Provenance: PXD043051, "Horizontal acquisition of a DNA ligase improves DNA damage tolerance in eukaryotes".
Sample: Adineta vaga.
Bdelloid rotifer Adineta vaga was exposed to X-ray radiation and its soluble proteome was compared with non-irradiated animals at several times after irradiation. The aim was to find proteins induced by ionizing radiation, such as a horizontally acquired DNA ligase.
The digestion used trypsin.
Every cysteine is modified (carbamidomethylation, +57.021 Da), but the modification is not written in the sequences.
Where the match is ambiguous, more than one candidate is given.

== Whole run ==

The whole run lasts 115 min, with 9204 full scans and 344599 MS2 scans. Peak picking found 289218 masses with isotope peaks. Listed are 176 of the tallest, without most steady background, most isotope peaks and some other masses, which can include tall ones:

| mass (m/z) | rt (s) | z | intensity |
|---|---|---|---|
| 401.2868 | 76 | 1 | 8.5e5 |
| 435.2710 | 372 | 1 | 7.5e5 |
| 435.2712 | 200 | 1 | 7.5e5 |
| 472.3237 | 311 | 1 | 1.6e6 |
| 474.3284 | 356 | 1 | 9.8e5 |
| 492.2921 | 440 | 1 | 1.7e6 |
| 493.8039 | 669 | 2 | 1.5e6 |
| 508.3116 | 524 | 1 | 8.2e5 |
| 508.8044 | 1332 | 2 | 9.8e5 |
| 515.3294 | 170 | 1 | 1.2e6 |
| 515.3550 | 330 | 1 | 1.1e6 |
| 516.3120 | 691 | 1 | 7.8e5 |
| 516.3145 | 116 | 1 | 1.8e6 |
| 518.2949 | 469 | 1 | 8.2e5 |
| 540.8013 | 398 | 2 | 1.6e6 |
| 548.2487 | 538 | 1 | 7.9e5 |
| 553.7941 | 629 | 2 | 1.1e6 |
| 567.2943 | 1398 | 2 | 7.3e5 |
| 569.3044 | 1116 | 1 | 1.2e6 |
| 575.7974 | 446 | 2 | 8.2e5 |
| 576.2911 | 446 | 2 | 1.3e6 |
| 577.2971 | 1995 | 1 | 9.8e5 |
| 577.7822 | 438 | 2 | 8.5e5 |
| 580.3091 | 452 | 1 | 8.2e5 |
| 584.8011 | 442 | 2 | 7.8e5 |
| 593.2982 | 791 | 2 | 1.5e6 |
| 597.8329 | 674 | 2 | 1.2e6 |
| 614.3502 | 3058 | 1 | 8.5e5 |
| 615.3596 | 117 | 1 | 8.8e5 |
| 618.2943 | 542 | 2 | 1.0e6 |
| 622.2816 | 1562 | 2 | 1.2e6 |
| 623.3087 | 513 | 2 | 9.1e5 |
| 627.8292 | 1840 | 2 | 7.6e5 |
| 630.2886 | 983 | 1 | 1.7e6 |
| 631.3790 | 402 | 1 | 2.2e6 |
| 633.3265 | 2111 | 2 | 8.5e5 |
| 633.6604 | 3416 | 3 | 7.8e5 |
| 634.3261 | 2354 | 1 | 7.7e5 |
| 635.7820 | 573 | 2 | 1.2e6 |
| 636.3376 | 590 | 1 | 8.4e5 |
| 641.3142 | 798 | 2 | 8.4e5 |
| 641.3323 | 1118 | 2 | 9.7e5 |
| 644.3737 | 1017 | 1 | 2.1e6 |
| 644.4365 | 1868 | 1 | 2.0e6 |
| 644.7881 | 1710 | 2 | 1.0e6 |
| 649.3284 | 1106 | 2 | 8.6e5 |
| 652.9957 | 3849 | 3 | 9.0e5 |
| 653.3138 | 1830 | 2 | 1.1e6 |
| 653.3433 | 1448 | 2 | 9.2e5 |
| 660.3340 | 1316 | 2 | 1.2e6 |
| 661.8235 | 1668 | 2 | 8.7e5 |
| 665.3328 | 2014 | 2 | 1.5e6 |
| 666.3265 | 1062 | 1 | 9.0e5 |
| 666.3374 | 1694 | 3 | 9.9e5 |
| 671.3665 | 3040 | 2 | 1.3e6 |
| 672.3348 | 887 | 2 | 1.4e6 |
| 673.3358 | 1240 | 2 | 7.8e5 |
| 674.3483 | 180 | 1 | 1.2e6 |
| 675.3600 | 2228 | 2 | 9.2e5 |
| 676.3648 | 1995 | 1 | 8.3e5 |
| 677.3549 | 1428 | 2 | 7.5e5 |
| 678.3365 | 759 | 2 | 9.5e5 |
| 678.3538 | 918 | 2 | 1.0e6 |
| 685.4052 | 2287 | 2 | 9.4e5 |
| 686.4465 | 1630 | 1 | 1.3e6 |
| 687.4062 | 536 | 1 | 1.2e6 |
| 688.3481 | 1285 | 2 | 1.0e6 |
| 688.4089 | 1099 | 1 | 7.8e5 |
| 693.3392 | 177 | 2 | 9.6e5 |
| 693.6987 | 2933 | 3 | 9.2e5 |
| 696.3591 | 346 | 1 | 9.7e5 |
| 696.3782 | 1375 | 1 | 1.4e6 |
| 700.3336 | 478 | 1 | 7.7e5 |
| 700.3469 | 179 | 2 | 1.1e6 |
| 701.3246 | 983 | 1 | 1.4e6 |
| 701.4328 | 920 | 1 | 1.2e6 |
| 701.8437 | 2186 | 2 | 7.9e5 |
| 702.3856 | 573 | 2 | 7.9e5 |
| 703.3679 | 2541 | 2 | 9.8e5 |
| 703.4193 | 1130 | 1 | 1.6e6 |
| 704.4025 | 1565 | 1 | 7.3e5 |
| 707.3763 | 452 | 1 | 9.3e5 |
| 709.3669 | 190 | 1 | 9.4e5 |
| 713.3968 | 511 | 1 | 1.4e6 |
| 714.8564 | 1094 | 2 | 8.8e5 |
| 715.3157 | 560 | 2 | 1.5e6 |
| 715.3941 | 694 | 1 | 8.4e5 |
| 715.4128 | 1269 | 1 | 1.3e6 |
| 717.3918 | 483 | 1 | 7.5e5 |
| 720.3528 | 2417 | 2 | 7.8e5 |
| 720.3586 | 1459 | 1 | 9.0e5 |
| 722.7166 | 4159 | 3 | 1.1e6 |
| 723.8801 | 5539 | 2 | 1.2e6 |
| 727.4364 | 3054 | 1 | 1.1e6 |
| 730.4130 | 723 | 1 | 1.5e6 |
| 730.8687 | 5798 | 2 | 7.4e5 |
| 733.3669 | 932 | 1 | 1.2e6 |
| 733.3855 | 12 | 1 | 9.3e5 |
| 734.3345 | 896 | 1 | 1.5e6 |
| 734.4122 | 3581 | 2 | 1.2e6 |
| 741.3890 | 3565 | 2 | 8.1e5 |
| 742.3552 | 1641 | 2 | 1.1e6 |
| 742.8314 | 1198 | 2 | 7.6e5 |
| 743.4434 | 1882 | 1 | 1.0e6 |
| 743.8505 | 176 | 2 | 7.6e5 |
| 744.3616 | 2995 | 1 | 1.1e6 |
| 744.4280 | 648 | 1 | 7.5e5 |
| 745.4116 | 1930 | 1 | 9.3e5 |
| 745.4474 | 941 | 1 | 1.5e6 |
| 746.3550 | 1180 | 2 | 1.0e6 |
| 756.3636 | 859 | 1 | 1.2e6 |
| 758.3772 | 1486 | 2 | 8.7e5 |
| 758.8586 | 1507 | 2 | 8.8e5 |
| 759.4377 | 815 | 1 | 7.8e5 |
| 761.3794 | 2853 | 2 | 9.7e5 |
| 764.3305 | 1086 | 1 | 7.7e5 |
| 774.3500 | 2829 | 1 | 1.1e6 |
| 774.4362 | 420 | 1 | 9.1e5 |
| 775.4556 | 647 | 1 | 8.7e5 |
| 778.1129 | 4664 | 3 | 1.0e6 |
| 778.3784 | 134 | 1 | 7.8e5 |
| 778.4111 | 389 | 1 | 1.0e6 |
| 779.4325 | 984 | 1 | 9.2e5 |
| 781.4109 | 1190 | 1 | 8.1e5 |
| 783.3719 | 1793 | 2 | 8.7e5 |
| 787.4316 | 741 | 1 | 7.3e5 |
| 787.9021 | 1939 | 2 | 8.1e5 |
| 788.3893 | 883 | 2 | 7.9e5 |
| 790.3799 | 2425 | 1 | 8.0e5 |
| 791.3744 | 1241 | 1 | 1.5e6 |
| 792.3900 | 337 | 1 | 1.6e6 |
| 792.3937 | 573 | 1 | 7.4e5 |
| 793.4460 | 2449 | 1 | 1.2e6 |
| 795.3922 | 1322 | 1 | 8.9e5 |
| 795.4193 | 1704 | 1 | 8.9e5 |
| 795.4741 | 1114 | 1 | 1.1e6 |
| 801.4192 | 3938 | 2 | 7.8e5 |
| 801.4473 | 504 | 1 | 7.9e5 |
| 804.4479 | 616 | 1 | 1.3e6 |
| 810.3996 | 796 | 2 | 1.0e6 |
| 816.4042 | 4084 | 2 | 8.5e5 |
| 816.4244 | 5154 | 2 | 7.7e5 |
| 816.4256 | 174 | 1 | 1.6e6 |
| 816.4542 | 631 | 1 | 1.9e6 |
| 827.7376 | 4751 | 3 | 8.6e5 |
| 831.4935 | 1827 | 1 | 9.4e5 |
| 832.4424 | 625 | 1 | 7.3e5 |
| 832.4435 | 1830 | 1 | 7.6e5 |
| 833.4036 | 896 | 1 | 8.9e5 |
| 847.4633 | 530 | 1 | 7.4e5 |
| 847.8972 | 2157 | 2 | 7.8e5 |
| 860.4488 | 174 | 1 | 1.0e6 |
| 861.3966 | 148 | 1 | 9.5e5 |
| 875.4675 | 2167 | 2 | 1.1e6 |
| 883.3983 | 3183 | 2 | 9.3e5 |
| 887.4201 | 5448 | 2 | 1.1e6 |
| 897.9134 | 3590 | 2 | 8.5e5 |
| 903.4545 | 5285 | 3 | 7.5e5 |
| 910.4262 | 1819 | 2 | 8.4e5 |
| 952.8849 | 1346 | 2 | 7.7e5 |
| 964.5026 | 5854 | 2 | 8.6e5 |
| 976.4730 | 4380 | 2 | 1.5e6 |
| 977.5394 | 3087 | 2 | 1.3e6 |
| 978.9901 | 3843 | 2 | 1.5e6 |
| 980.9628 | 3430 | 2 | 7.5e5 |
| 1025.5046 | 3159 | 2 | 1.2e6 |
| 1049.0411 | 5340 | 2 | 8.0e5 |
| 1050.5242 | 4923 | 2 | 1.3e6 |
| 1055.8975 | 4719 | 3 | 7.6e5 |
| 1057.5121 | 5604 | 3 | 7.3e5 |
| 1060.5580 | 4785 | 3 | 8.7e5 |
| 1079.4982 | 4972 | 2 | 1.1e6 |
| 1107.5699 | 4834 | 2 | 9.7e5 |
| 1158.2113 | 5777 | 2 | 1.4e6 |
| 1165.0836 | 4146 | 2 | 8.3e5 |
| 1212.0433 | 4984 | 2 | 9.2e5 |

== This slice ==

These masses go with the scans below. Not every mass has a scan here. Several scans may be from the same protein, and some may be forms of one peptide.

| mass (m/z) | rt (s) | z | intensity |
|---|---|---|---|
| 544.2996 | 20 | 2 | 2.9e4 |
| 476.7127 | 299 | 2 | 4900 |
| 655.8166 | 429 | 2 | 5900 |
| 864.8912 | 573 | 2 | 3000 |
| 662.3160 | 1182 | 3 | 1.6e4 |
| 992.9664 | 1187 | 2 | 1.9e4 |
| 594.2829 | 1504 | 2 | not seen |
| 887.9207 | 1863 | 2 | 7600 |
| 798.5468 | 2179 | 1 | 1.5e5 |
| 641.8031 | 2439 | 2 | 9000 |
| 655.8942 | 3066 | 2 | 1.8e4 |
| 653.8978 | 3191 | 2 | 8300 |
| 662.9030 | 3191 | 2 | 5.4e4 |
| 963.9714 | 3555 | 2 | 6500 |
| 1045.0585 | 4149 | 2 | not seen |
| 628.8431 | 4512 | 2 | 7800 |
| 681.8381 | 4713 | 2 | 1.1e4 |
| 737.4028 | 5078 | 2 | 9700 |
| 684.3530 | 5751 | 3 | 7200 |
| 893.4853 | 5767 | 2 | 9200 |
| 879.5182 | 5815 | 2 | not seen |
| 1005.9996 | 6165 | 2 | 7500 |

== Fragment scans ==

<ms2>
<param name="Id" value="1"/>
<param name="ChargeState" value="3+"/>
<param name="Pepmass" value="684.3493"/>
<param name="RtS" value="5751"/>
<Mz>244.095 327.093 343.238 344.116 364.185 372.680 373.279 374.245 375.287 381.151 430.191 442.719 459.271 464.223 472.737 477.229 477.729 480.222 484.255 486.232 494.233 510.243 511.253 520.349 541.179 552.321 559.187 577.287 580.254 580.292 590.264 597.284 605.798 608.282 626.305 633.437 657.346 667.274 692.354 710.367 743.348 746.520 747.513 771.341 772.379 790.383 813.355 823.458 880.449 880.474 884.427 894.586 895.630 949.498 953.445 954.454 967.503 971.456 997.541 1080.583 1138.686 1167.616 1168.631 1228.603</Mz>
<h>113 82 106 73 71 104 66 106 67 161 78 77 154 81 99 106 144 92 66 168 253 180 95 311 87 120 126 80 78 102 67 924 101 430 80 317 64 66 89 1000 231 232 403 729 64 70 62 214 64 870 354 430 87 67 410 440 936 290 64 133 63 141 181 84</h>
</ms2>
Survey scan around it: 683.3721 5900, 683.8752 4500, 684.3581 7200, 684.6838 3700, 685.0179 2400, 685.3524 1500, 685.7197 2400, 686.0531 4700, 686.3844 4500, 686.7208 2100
Peaks accounted for: 364.185 internal YLS, 381.151 b4, 442.719 b8^2, 477.229 b9-H2O^2, 480.222 internal HDIN, 484.255 y9^2, 486.232 b9^2, 494.233 b5, 510.243 y4, 577.287 b11-H2O^2, 580.254 y5-NH3, 590.264 b6-H2O, 597.284 y5, 605.798 b12-H2O^2, 608.282 b6, 692.354 y6-H2O, 710.367 y6, 743.348 a7, 771.341 b7, 823.458 y7, 880.474 y8, 884.427 b8, 949.498 y9-H2O, 953.445 b9-H2O, 954.454 b9-H2O M+1, 967.503 y9, 971.456 b9, 1080.583 y10, 1167.616 y11, 1228.603 b12
Ranking:
1. AGHDINYLSISGLLSMFGR (99%)
Looks chimeric with: DNNEFLLFLLK (2+), giving 373.279 y3, 520.349 y4, 633.437 y5, 746.520 y6

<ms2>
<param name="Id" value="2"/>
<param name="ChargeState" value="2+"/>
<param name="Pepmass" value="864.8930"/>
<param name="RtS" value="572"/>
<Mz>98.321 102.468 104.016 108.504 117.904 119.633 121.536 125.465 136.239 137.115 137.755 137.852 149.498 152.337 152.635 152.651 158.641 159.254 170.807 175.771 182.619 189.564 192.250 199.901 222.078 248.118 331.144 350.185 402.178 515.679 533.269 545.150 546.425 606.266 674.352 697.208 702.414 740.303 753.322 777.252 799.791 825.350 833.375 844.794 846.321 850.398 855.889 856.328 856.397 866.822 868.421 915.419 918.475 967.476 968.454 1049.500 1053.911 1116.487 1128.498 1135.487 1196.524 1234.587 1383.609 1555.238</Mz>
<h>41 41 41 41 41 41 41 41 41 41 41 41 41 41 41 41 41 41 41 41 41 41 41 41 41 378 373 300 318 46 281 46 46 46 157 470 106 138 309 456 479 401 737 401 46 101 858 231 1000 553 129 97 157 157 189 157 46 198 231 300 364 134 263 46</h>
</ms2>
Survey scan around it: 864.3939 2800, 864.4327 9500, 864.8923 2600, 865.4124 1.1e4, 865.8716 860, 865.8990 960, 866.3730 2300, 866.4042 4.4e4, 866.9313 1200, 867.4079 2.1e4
Peaks accounted for: none
Ranking: no peptide assigned

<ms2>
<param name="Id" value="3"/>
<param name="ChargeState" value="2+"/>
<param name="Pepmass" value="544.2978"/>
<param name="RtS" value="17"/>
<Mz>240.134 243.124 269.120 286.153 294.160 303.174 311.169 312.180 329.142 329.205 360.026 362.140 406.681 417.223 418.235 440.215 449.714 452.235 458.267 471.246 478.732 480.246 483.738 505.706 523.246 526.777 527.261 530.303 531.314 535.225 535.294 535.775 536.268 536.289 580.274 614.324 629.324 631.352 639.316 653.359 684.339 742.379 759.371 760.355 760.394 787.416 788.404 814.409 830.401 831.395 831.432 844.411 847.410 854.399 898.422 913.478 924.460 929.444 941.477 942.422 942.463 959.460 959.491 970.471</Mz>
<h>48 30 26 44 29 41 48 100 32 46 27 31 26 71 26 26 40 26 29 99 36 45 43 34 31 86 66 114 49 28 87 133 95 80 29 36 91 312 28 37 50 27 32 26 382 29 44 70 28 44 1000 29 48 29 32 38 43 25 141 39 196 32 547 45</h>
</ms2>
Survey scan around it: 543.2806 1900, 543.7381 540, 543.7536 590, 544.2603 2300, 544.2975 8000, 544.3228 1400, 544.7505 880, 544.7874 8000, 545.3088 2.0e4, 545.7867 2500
Peaks accounted for: 240.134 b2-NH3, 286.153 y2-NH3, 303.174 y2, 311.169 b3-NH3, 329.142 internal QAE, 417.223 y3, 440.215 b4-NH3, 471.246 y8-H2O^2, 480.246 y8^2, 530.303 y4, 535.294 precursor-H2O^2, 535.775 precursor-NH3^2, 614.324 y5-NH3, 631.352 y5, 653.359 b6-H2O, 742.379 y6-H2O, 760.394 y6, 814.409 y7-NH3, 831.432 y7, 913.478 b8, 941.477 y8-H2O, 942.463 y8-NH3, 959.491 y8
Ranking:
1. KQAETINQR (99%)

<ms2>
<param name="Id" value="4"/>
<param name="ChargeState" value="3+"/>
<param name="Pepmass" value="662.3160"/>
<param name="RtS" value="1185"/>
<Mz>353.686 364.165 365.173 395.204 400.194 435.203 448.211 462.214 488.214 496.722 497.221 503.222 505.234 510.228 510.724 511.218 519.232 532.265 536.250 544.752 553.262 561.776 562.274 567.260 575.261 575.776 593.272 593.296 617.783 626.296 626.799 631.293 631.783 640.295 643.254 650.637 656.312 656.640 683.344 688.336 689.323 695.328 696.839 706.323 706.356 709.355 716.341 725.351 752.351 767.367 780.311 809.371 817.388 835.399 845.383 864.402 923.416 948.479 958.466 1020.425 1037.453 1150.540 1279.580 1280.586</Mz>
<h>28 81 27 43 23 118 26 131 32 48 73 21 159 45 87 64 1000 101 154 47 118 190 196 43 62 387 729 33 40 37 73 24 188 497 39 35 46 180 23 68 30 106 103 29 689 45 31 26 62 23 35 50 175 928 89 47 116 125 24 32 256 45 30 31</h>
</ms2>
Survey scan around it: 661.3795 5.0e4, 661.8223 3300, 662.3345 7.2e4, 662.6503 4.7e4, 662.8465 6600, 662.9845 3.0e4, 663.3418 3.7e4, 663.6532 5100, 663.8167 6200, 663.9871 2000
Peaks accounted for: 353.686 y7^2, 364.165 y3, 395.204 b4, 435.203 y4, 462.214 b9^2, 510.228 b10-H2O^2, 510.724 b10-NH3^2, 519.232 b10^2, 532.265 b5, 536.250 y5, 567.260 b11-NH3^2, 575.261 y6-H2O, 575.776 b11^2, 593.272 y6, 631.293 b12-H2O^2, 631.783 b12-NH3^2, 640.295 b12^2, 656.312 precursor-H2O^3, 656.640 precursor-NH3^3, 689.323 y7-NH3, 695.328 b6, 696.839 b13^2, 706.356 y7, 716.341 b14-H2O^2, 725.351 b14^2, 752.351 b7, 767.367 b15-NH3^2, 809.371 b8, 817.388 y8-H2O, 835.399 y8, 864.402 y16^2, 923.416 b9, 948.479 y9, 1020.425 b10-NH3, 1037.453 b10, 1150.540 b11, 1279.580 b12, 1280.586 b12 M+1
Ranking:
1. TGVHHYGGNNIELGTACGK (99%)

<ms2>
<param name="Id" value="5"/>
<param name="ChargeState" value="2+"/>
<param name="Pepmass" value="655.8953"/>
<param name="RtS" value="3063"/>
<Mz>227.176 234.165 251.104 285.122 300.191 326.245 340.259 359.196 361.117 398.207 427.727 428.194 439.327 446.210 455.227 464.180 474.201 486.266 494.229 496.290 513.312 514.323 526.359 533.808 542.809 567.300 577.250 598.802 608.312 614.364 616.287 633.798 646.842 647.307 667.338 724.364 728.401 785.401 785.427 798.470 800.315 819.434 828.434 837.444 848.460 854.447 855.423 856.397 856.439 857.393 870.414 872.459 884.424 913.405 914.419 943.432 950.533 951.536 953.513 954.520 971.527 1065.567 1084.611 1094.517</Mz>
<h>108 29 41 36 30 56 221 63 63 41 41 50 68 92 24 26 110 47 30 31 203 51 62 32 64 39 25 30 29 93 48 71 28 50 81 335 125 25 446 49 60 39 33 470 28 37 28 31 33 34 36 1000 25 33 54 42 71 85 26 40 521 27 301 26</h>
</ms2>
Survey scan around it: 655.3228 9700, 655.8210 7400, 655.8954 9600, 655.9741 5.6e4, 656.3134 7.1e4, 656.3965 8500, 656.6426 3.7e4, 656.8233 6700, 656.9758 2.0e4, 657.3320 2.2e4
Peaks accounted for: 227.176 b2, 300.191 internal LVS, 326.245 internal ILV, 340.259 b3, 427.727 y8-H2O^2, 439.327 b4, 486.266 y9^2, 496.290 y4-NH3, 513.312 y4, 526.359 b5, 533.808 y10-H2O^2, 542.809 y10^2, 614.364 y5, 728.401 y6, 785.427 y7, 798.470 b8, 854.447 y8-H2O, 872.459 y8, 953.513 y9-H2O, 971.527 y9, 1084.611 y10
Ranking:
1. LILVSGNTPQIR (99%)

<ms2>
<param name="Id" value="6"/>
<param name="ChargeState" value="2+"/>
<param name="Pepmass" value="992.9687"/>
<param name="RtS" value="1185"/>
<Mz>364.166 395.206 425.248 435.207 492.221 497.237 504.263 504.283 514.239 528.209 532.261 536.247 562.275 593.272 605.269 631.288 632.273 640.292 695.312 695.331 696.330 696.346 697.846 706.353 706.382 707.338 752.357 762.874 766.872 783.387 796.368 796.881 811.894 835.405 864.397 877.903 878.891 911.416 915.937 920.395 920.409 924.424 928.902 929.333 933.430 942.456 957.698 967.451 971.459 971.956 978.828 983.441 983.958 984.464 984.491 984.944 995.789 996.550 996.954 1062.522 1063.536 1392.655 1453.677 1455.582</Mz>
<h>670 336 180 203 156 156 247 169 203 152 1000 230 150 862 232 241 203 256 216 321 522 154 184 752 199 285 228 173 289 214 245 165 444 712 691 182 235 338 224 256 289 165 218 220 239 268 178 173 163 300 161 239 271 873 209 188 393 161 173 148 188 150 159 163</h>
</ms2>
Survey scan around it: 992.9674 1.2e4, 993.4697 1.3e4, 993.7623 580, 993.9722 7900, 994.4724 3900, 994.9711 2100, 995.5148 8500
Same neutral mass as scan 4, at another charge and at about the same time. Recurring here: scan 4's b12^2, y3, y4, y5, y6, y7, y8 and y16^2.
Peaks accounted for: 364.166 y3, 395.206 b4, 435.207 y4, 532.261 b5, 536.247 y5, 593.272 y6, 631.288 b12-H2O^2, 640.292 b12^2, 695.331 b6, 706.353 y7, 752.357 b7, 766.872 b15-H2O^2, 835.405 y8, 864.397 y16^2, 911.416 b18-NH3^2, 933.430 y18-H2O^2, 942.456 y18^2, 983.958 precursor-H2O^2, 984.464 precursor-NH3^2, 1062.522 y10, 1392.655 b13, 1453.677 y14
Ranking:
1. TGVHHYGGNNIELGTACGK (99%)

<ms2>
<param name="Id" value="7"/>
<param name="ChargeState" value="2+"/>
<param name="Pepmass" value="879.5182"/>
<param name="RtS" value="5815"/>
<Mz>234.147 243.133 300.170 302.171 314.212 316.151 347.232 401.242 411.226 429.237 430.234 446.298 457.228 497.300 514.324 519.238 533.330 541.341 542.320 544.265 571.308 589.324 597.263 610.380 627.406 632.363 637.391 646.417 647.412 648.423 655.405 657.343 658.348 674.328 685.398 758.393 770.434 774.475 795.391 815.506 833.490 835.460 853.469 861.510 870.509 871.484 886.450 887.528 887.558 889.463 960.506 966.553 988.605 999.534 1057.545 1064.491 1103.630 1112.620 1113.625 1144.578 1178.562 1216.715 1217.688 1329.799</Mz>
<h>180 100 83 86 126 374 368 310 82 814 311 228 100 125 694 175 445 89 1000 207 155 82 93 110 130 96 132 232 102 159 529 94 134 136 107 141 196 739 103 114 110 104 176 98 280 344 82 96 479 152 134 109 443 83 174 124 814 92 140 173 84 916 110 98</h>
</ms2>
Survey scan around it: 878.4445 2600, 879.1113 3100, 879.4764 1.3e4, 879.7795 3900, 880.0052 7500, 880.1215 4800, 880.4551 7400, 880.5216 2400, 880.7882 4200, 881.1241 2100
Peaks accounted for: 234.147 y2, 314.212 b3, 316.151 internal LSD, 347.232 y3, 401.242 a4, 411.226 b4-H2O, 429.237 b4, 446.298 y4, 457.228 internal DILD, 514.324 a5, 533.330 y5, 542.320 b5, 627.406 a6, 637.391 b6-H2O, 646.417 y6, 655.405 b6, 770.434 b7, 774.475 y7, 853.469 b8-H2O, 870.509 precursor-H2O^2, 871.484 b8, 887.558 y8, 966.553 b9-H2O, 988.605 y9, 1103.630 y10, 1112.620 b10, 1216.715 y11, 1329.799 y12
Ranking:
1. LLSDILDTLQLSVISK (99%)

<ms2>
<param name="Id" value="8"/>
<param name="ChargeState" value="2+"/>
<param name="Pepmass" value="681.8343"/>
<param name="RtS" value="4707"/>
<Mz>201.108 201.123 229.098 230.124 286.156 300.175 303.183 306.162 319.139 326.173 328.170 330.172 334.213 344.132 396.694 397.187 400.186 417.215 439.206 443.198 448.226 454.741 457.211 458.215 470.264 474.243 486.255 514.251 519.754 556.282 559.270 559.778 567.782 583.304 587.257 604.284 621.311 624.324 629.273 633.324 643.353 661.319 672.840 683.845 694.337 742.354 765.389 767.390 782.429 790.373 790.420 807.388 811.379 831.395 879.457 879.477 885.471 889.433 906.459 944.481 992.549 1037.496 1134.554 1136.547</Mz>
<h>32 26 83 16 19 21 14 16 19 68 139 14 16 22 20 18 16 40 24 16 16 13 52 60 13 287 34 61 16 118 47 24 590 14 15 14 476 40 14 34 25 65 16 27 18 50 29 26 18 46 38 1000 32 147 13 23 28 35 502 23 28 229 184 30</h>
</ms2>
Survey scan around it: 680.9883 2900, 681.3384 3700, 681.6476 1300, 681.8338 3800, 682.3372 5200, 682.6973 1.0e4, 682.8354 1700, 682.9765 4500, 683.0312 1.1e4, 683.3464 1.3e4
Peaks accounted for: 201.123 a2, 286.156 y2-NH3, 303.183 y2, 319.139 internal FGN, 326.173 b3, 328.170 internal PMV, 400.186 y3-NH3, 417.215 y3, 439.206 b4-H2O, 457.211 b4, 474.243 y4, 514.251 internal PMVW, 556.282 b5, 559.270 y9-NH3^2, 567.782 y9^2, 604.284 y5-NH3, 621.311 y5, 624.324 y10^2, 661.319 internal PMVWF, 672.840 precursor-H2O^2, 742.354 b6, 790.373 y6-NH3, 807.388 y6, 889.433 b7, 906.459 y7, 1037.496 y8, 1134.554 y9
Ranking:
1. DLPMVWFGNQR (99%)

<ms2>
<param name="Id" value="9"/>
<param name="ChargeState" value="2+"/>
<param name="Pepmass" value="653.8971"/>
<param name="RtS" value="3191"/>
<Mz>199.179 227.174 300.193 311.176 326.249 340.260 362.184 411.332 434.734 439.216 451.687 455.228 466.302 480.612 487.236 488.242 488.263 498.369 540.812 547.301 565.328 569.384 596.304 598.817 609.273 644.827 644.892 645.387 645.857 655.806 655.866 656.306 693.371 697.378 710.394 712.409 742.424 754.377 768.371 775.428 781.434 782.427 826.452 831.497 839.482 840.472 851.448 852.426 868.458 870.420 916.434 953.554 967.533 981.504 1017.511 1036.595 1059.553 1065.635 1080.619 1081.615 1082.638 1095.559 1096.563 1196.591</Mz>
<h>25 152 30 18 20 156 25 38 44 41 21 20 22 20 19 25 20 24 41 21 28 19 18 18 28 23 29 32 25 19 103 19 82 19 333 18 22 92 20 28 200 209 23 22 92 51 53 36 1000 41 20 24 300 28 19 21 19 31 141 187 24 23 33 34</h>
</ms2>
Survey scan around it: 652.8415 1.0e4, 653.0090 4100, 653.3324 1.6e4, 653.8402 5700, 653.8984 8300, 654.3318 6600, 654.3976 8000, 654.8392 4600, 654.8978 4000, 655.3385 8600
Peaks accounted for: 199.179 a2, 227.174 b2, 300.193 internal LVS, 340.260 b3, 434.734 y8^2, 540.812 y10^2, 644.892 precursor-H2O^2, 645.387 precursor-NH3^2, 693.371 y6-NH3, 710.394 y6, 781.434 y7, 851.448 y8-NH3, 868.458 y8, 967.533 y9, 1080.619 y10, 1081.615 y10 M+1
Ranking:
1. LILVSANT(-18.01)PQIR (35%)

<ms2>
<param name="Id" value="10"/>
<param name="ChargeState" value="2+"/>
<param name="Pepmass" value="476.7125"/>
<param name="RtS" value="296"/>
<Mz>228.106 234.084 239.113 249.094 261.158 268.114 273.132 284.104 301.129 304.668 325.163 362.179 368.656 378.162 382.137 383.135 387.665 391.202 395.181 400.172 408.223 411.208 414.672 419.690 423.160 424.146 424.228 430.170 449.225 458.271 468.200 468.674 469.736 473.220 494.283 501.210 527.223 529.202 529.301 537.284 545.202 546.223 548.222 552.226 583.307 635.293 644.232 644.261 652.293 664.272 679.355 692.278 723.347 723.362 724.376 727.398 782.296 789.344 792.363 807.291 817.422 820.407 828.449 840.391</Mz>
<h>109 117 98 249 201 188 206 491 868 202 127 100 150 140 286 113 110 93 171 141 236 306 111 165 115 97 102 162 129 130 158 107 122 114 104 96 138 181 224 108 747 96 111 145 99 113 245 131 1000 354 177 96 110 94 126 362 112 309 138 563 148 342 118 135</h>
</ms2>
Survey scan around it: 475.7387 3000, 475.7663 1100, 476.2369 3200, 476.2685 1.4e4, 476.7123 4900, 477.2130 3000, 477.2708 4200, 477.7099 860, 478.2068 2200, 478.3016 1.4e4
Peaks accounted for: 261.158 y2, 273.132 a2, 301.129 b2, 382.137 internal HED, 391.202 y3-NH3, 395.181 y6^2, 408.223 y3, 430.170 b3, 468.200 precursor-NH3^2, 529.202 internal HEDF, 545.202 b4, 652.293 y5, 664.272 a5, 692.278 b5, 789.344 y6
Ranking:
1. YHEDFNK (90%)

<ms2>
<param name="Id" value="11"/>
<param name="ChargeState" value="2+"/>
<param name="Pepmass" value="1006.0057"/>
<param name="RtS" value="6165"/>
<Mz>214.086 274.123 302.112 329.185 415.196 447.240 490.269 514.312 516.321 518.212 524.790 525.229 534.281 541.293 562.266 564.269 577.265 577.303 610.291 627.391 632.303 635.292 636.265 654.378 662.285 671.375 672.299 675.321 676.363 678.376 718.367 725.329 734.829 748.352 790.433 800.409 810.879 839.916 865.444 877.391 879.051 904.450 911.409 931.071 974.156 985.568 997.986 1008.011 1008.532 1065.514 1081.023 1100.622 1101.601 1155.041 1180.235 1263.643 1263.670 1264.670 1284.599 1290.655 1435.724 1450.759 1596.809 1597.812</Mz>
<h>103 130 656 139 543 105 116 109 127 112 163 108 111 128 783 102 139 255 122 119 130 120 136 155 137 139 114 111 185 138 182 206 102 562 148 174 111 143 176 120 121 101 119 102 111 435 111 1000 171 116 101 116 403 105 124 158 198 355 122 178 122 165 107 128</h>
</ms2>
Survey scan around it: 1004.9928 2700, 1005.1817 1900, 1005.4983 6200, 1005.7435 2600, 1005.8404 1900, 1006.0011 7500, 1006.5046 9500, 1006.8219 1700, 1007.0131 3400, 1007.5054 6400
Peaks accounted for: 274.123 a2, 302.112 b2, 415.196 b3, 447.240 internal WLF, 562.266 b4, 577.303 y5, 671.375 internal PLVVFD, 676.363 y6, 748.352 b5, 911.409 b6, 985.568 y9, 1263.670 y11, 1596.809 y13, 1597.812 y13 M+1
Ranking:
1. DWLFWYDPLVVFDPAK (99%)

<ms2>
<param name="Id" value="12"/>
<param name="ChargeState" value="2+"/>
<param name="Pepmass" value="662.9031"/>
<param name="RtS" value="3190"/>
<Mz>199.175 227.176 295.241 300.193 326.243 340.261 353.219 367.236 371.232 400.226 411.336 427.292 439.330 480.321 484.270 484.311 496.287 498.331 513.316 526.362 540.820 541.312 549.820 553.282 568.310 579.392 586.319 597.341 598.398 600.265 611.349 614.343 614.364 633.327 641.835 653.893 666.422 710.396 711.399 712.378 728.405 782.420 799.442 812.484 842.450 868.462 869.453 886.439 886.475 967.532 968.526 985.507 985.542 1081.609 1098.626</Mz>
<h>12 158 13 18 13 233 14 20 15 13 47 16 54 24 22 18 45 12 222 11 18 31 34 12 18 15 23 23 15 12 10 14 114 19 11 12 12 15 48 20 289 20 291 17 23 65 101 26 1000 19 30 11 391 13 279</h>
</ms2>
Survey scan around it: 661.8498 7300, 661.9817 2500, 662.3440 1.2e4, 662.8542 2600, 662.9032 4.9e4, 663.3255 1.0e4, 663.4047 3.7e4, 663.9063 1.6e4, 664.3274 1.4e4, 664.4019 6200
Peaks accounted for: 227.176 b2, 300.193 internal LVS, 326.243 internal ILV, 340.261 b3, 371.232 internal LVSA, 400.226 y7^2, 411.336 a4, 439.330 b4, 484.270 y9-H2O^2, 496.287 y4-NH3, 513.316 y4, 526.362 b5, 540.820 y10-H2O^2, 541.312 y10-NH3^2, 549.820 y10^2, 579.392 b6-H2O, 597.341 y5-NH3, 614.364 y5, 653.893 precursor-H2O^2, 710.396 y6-H2O, 728.405 y6, 782.420 y7-NH3, 799.442 y7, 812.484 b8, 868.462 y8-H2O, 869.453 y8-NH3, 886.475 y8, 967.532 y9-H2O, 968.526 y9-NH3, 985.542 y9, 1081.609 y10-NH3, 1098.626 y10
Ranking:
1. LILVSANTPQIR (99%)

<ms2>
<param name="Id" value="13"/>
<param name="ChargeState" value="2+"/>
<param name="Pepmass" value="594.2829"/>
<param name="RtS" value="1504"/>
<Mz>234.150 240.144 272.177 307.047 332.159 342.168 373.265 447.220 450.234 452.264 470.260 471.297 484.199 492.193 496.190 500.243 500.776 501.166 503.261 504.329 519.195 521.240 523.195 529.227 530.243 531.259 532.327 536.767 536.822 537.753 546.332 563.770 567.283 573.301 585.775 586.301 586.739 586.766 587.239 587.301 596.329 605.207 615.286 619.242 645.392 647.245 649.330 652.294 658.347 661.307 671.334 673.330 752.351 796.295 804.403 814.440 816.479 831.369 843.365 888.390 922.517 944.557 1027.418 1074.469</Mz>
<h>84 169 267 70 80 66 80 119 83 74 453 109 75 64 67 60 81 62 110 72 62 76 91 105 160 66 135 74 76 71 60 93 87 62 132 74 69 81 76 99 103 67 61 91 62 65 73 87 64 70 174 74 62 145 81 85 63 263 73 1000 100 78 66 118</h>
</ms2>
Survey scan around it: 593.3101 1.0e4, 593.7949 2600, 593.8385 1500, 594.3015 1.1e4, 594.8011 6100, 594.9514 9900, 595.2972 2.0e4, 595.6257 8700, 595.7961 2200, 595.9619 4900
Peaks accounted for: 272.177 a2, 470.260 y4, 529.227 y9-NH3^2, 567.283 y5-NH3, 585.775 precursor-NH3^2, 671.334 y6, 831.369 y7, 888.390 y8, 1074.469 y9
Ranking:
1. LWGCSNPPEK (90%)

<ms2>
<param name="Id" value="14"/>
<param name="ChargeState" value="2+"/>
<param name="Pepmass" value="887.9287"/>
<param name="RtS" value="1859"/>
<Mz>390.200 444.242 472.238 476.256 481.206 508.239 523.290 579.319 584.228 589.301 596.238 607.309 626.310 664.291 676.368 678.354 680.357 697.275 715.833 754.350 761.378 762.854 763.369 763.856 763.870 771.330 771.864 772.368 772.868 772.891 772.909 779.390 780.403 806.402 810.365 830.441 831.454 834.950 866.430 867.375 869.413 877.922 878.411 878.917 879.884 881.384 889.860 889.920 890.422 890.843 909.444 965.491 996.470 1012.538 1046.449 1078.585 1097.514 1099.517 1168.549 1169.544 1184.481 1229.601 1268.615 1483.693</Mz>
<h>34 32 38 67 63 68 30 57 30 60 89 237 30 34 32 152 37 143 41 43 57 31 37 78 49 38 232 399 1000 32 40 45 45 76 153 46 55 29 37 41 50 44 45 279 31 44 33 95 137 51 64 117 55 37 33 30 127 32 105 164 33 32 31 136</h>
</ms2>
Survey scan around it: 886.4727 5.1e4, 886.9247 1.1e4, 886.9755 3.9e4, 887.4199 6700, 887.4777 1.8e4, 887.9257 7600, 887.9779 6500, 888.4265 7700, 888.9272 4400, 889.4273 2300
Peaks accounted for: none
Ranking: unassigned

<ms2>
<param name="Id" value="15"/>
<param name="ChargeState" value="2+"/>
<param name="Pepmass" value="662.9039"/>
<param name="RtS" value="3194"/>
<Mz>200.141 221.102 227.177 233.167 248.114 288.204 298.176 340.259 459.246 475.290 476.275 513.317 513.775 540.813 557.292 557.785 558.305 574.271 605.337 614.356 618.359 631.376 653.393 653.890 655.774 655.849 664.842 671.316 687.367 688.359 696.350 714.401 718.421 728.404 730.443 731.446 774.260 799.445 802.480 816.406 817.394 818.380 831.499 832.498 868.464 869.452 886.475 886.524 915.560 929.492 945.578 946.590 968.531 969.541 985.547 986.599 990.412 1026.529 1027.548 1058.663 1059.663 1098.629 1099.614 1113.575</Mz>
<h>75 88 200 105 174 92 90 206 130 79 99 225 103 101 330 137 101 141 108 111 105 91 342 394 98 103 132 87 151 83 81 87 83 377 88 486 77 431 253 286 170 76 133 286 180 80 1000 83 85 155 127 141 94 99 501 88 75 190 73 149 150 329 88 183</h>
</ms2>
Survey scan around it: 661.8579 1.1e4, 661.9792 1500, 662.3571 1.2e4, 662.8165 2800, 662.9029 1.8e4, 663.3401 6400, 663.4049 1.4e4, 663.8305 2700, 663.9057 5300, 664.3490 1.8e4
The same precursor as scan 12 and at about the same time. The peaks in common include scan 12's b3, y4, y5, y6, y7, y8, y9 and y10.
Peaks accounted for: 227.177 b2, 288.204 y2, 340.259 b3, 513.317 y4, 540.813 y10-H2O^2, 614.356 y5, 653.890 precursor-H2O^2, 728.404 y6, 799.445 y7, 868.464 y8-H2O, 869.452 y8-NH3, 886.475 y8, 968.531 y9-NH3, 969.541 y9-NH3 M+1, 985.547 y9, 1098.629 y10
Ranking:
1. LILVSANTPQIR (99%)

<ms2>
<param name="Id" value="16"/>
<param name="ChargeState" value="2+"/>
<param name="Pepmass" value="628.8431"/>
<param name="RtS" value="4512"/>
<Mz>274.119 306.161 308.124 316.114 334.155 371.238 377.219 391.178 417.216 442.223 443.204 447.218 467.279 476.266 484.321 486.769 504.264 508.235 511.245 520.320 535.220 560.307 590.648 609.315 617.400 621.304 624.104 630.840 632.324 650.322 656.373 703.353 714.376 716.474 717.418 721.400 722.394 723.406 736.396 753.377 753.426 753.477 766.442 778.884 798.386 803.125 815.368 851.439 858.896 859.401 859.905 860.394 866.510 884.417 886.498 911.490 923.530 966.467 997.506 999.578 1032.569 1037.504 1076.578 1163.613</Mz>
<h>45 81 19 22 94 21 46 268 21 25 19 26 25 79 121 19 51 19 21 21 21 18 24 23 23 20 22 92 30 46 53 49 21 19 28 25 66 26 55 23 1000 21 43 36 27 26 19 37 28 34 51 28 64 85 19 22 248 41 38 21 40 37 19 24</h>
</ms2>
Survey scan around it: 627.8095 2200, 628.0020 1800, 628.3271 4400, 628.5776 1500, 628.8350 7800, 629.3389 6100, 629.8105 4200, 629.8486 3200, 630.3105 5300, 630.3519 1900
Peaks accounted for: 306.161 a2, 334.155 b2, 371.238 y3, 377.219 y7^2, 391.178 b3, 476.266 a4, 484.321 y4, 504.264 b4, 656.373 y6, 736.396 y7-NH3, 753.426 y7, 866.510 y8, 923.530 y9
Ranking:
1. FWGIPGDIPVR (95%)

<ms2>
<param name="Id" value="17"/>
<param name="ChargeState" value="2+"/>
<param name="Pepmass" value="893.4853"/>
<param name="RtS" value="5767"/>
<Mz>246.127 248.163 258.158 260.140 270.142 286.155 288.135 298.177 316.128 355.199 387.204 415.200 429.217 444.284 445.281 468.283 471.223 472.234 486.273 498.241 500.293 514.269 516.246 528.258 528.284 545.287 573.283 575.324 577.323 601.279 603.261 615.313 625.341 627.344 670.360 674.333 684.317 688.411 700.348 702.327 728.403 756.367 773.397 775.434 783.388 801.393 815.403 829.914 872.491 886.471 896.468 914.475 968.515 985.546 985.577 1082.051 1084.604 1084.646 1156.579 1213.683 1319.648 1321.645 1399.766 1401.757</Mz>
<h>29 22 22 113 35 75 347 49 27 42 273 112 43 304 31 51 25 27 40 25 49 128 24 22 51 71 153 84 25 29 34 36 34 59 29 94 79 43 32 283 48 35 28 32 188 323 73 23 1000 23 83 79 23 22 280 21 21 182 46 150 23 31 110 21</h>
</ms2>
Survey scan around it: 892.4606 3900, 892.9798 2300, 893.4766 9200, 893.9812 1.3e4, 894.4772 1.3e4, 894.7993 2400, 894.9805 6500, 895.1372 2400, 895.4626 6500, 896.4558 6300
Peaks accounted for: 248.163 y2, 258.158 internal WV-CO, 260.140 a2, 286.155 internal WV, 288.135 b2, 298.177 internal IPS, 316.128 internal WE, 387.204 b3, 415.200 internal VWE, 429.217 internal PSLM, 444.284 y4, 472.234 internal WVW, 514.269 internal VWEV, 528.284 internal WEVI, 545.287 a4, 573.283 b4, 575.324 y5, 601.279 internal WVWE, 625.341 internal PSLMPV, 674.333 a5, 684.317 b5-H2O, 688.411 y6, 702.327 b5, 773.397 a6, 775.434 y7, 783.388 b6-H2O, 801.393 b6, 872.491 y8, 896.468 b7-H2O, 914.475 b7, 985.577 y9, 1084.646 y10, 1213.683 y11, 1399.766 y12
Ranking:
1. TWVWEVIPSLMPVTK (99%)

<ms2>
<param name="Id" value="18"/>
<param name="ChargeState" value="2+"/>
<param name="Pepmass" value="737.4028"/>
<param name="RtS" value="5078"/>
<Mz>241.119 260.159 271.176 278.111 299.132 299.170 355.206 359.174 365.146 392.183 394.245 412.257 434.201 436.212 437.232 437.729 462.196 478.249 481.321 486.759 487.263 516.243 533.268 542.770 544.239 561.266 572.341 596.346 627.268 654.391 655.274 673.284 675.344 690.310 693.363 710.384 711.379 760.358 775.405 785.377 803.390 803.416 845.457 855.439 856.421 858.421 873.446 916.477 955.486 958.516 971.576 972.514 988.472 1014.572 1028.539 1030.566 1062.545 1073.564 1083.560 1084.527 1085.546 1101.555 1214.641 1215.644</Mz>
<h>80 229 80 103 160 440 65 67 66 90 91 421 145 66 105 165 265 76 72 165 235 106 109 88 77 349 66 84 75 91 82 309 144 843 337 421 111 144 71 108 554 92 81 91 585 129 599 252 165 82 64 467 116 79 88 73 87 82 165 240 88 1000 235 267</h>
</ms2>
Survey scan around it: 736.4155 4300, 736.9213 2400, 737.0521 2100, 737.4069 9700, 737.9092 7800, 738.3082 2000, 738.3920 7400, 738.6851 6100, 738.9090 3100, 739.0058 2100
Peaks accounted for: 260.159 y2, 271.176 a3, 278.111 internal NY, 299.132 internal PSN, 299.170 b3, 365.146 internal SNY, 392.183 internal YVE, 394.245 b4-H2O, 412.257 b4, 462.196 internal PSNY, 561.266 internal PSNYV, 596.346 b6, 690.310 internal PSNYVE, 693.363 b7-NH3, 710.384 b7, 855.439 b8-H2O, 856.421 b8-NH3, 873.446 b8, 955.486 b9-NH3, 972.514 b9, 1062.545 y9, 1073.564 a10, 1083.560 b10-H2O, 1084.527 b10-NH3, 1101.555 b10, 1214.641 b11, 1215.644 b11 M+1
Ranking:
1. QGLLPSNYVEIIQ (99%)

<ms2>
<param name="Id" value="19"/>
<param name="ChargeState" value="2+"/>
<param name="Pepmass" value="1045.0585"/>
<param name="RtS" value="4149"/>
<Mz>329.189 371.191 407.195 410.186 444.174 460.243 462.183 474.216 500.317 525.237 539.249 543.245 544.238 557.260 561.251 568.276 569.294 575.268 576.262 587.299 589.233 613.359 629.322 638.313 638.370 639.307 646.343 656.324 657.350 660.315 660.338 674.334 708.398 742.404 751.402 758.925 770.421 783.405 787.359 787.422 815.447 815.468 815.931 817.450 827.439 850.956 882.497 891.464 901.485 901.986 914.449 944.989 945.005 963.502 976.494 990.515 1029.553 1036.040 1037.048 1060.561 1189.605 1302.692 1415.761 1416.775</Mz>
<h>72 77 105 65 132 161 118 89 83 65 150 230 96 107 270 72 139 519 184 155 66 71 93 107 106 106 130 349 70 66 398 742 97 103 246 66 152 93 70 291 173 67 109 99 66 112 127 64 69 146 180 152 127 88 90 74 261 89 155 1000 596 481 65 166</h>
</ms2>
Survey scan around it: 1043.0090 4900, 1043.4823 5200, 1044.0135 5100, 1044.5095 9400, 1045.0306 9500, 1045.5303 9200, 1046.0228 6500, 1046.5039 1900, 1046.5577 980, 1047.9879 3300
Peaks accounted for: 371.191 b4-H2O, 407.195 y3, 460.243 b5, 557.260 b6-H2O, 575.268 b6, 646.343 a7, 656.324 b7-H2O, 660.338 y6, 674.334 b7, 708.398 y12^2, 787.422 b8, 815.447 y14^2, 850.956 y15^2, 882.497 b9-H2O, 901.485 y16^2, 901.986 y16^2 M+1, 944.989 y17^2, 963.502 y8, 1029.553 b10, 1036.040 precursor-H2O^2, 1060.561 y9, 1189.605 y10, 1302.692 y11, 1415.761 y12
Ranking:
1. LSSTADVLIEPFRPGVMEK (99%)

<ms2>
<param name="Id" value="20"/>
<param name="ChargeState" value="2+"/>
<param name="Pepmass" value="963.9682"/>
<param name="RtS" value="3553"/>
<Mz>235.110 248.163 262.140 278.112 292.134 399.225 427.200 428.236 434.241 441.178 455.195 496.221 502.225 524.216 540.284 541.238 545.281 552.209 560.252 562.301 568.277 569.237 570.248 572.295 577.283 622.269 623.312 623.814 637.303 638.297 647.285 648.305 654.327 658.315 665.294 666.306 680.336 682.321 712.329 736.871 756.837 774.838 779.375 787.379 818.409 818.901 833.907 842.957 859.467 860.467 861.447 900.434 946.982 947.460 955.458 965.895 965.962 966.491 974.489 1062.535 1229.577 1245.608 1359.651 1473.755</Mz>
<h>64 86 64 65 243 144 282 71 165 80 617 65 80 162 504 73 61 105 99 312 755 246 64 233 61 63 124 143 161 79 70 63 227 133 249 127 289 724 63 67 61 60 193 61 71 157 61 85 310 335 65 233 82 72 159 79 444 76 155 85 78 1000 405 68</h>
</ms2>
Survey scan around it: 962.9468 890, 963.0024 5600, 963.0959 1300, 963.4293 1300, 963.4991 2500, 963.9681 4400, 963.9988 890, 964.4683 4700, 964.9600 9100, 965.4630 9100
Peaks accounted for: 235.110 internal AY, 248.163 y2, 292.134 b3, 427.200 a4, 434.241 y3, 455.195 b4, 540.284 a5, 545.281 y4-NH3, 562.301 y4, 568.277 b5, 623.312 y11^2, 623.814 y11^2 M+1, 654.327 a6, 665.294 b6-NH3, 680.336 y12^2, 682.321 b6, 736.871 y13^2, 779.375 b7, 818.409 y14^2, 859.467 y7, 860.467 y7 M+1, 955.458 precursor-NH3^2, 974.489 y8, 1245.608 y11, 1359.651 y12
Ranking:
1. GAYYINPSSDPTVQWTK (99%)

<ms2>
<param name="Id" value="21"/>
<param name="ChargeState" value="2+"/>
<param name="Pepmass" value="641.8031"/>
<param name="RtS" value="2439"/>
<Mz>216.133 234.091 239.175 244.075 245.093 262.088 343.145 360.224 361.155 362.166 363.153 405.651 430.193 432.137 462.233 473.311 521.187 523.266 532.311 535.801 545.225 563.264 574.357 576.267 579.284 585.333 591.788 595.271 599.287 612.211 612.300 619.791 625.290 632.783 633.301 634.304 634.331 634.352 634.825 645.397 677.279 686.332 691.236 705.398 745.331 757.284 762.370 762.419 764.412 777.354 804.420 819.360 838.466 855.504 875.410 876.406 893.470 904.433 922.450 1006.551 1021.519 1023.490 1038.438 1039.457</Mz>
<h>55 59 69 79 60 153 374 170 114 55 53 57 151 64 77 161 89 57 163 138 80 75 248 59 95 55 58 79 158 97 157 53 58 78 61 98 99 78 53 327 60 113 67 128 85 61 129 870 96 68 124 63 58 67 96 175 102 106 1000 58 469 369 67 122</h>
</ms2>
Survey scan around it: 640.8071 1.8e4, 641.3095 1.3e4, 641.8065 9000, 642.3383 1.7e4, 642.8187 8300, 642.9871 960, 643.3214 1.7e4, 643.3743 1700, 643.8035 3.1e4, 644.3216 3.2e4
Peaks accounted for: 234.091 a2, 244.075 b2-H2O, 262.088 b2, 343.145 b3-H2O, 360.224 y3, 361.155 b3, 473.311 y4, 521.187 b4, 574.357 y5, 691.236 b6-H2O, 705.398 y6, 762.419 y7, 904.433 y8-H2O, 922.450 y8, 1021.519 y9
Ranking:
1. CTVCGMTLNVK (99%)

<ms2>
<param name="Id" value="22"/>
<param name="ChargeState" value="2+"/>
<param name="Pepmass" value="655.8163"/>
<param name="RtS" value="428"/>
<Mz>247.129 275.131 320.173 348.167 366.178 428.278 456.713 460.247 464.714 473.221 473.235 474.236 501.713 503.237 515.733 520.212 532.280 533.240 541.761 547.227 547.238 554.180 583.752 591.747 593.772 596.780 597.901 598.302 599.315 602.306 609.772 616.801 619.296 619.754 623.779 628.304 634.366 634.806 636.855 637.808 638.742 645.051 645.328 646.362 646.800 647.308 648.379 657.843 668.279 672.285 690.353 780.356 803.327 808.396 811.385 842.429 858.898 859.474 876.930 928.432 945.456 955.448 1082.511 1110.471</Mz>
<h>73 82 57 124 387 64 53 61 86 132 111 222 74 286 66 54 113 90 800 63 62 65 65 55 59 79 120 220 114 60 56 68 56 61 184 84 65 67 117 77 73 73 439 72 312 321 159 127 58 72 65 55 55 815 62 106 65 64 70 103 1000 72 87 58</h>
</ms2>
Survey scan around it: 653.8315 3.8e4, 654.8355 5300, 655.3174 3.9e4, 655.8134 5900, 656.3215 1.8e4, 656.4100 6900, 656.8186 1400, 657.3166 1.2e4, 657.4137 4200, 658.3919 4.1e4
Peaks accounted for: 348.167 b3-H2O, 366.178 b3, 464.714 y7-NH3^2, 473.235 y7^2, 503.237 b4, 541.761 y8^2, 598.302 y9^2, 628.304 y5-NH3, 645.328 y5, 647.308 precursor-NH3^2, 808.396 y6, 928.432 y7-NH3, 945.456 y7, 1082.511 y8
Ranking:
1. DIHHYNEQVR (99%)

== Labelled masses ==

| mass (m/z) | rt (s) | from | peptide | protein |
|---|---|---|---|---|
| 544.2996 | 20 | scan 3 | KQAETINQR | Large ribosomal subunit protein eL30 (A0A814YST2) |
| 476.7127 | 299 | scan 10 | YHEDFNK | Uncharacterized protein (A0A815PCC5) |
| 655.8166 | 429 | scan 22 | DIHHYNEQVR | Laminin-G (B3G400) |
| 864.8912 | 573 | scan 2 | no label | - |
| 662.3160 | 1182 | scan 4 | TGVHHYGGNNIELGTACGK | Large ribosomal subunit protein eL30 (A0A814YST2) |
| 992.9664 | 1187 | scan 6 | TGVHHYGGNNIELGTACGK | Large ribosomal subunit protein eL30 (A0A814YST2) |
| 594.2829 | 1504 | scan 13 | LWGCSNPPEK | Laminin-G (B3G400) |
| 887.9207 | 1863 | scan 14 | no label | - |
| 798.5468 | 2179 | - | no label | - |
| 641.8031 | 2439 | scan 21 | CTVCGMTLNVK | Uncharacterized protein (A0A815PCC5) |
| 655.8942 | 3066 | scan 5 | LILVSGNTPQIR | Large ribosomal subunit protein eL30 (A0A814YST2) |
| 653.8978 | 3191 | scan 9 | LILVSANT(-18.01)PQIR (only a guess) | a variant or close relative of Large ribosomal subunit protein eL30 (A0A814YST2), if the peptide is right |
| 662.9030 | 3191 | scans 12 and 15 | LILVSANTPQIR | a variant or close relative of Large ribosomal subunit protein eL30 (A0A814YST2) |
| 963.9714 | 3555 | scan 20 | GAYYINPSSDPTVQWTK | Laminin-G (B3G400) |
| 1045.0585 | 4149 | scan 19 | LSSTADVLIEPFRPGVMEK | Alpha-methylacyl-CoA racemase (A0A813MN58) |
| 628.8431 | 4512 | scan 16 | FWGIPGDIPVR | Laminin-G (B3G400) |
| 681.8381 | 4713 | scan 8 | DLPMVWFGNQR | Alpha-methylacyl-CoA racemase (A0A813MN58) |
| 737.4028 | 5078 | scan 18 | QGLLPSNYVEIIQ | Uncharacterized protein (A0A815PCC5) |
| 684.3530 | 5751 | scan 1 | AGHDINYLSISGLLSMFGR | a variant or close relative of Alpha-methylacyl-CoA racemase (A0A813MN58) |
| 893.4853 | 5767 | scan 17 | TWVWEVIPSLMPVTK | Laminin-G (B3G400) |
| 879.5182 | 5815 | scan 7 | LLSDILDTLQLSVISK | Laminin-G (B3G400) |
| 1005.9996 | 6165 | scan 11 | DWLFWYDPLVVFDPAK | Laminin-G (B3G400) |

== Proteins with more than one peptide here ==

- Scans 1, 8 and 19: 3 peptides of Alpha-methylacyl-CoA racemase (EDS130_LOCUS829, A0A813MN58, Adineta ricciae) or of its close relatives.
- Scans 3, 4, 5, 6, 12 and 15: 4 peptides of Large ribosomal subunit protein eL30 (EDS130_LOCUS27029, A0A814YST2, Adineta ricciae) or of its close relatives. Scan 9 may belong here too.
- Scans 7, 11, 13, 16, 17, 20 and 22: 7 peptides of Laminin-G (B3G400, Adineta vaga). These scans cover residues 56-81, 348-363, 535-544, 681-691, 754-770 and 895-909 of its 1158 residues.
- Scans 10, 18 and 21: 3 peptides of Uncharacterized protein (EDS130_LOCUS39274, A0A815PCC5, Adineta ricciae). These scans cover residues 35-45, 89-95 and 297-309 of its 309 residues.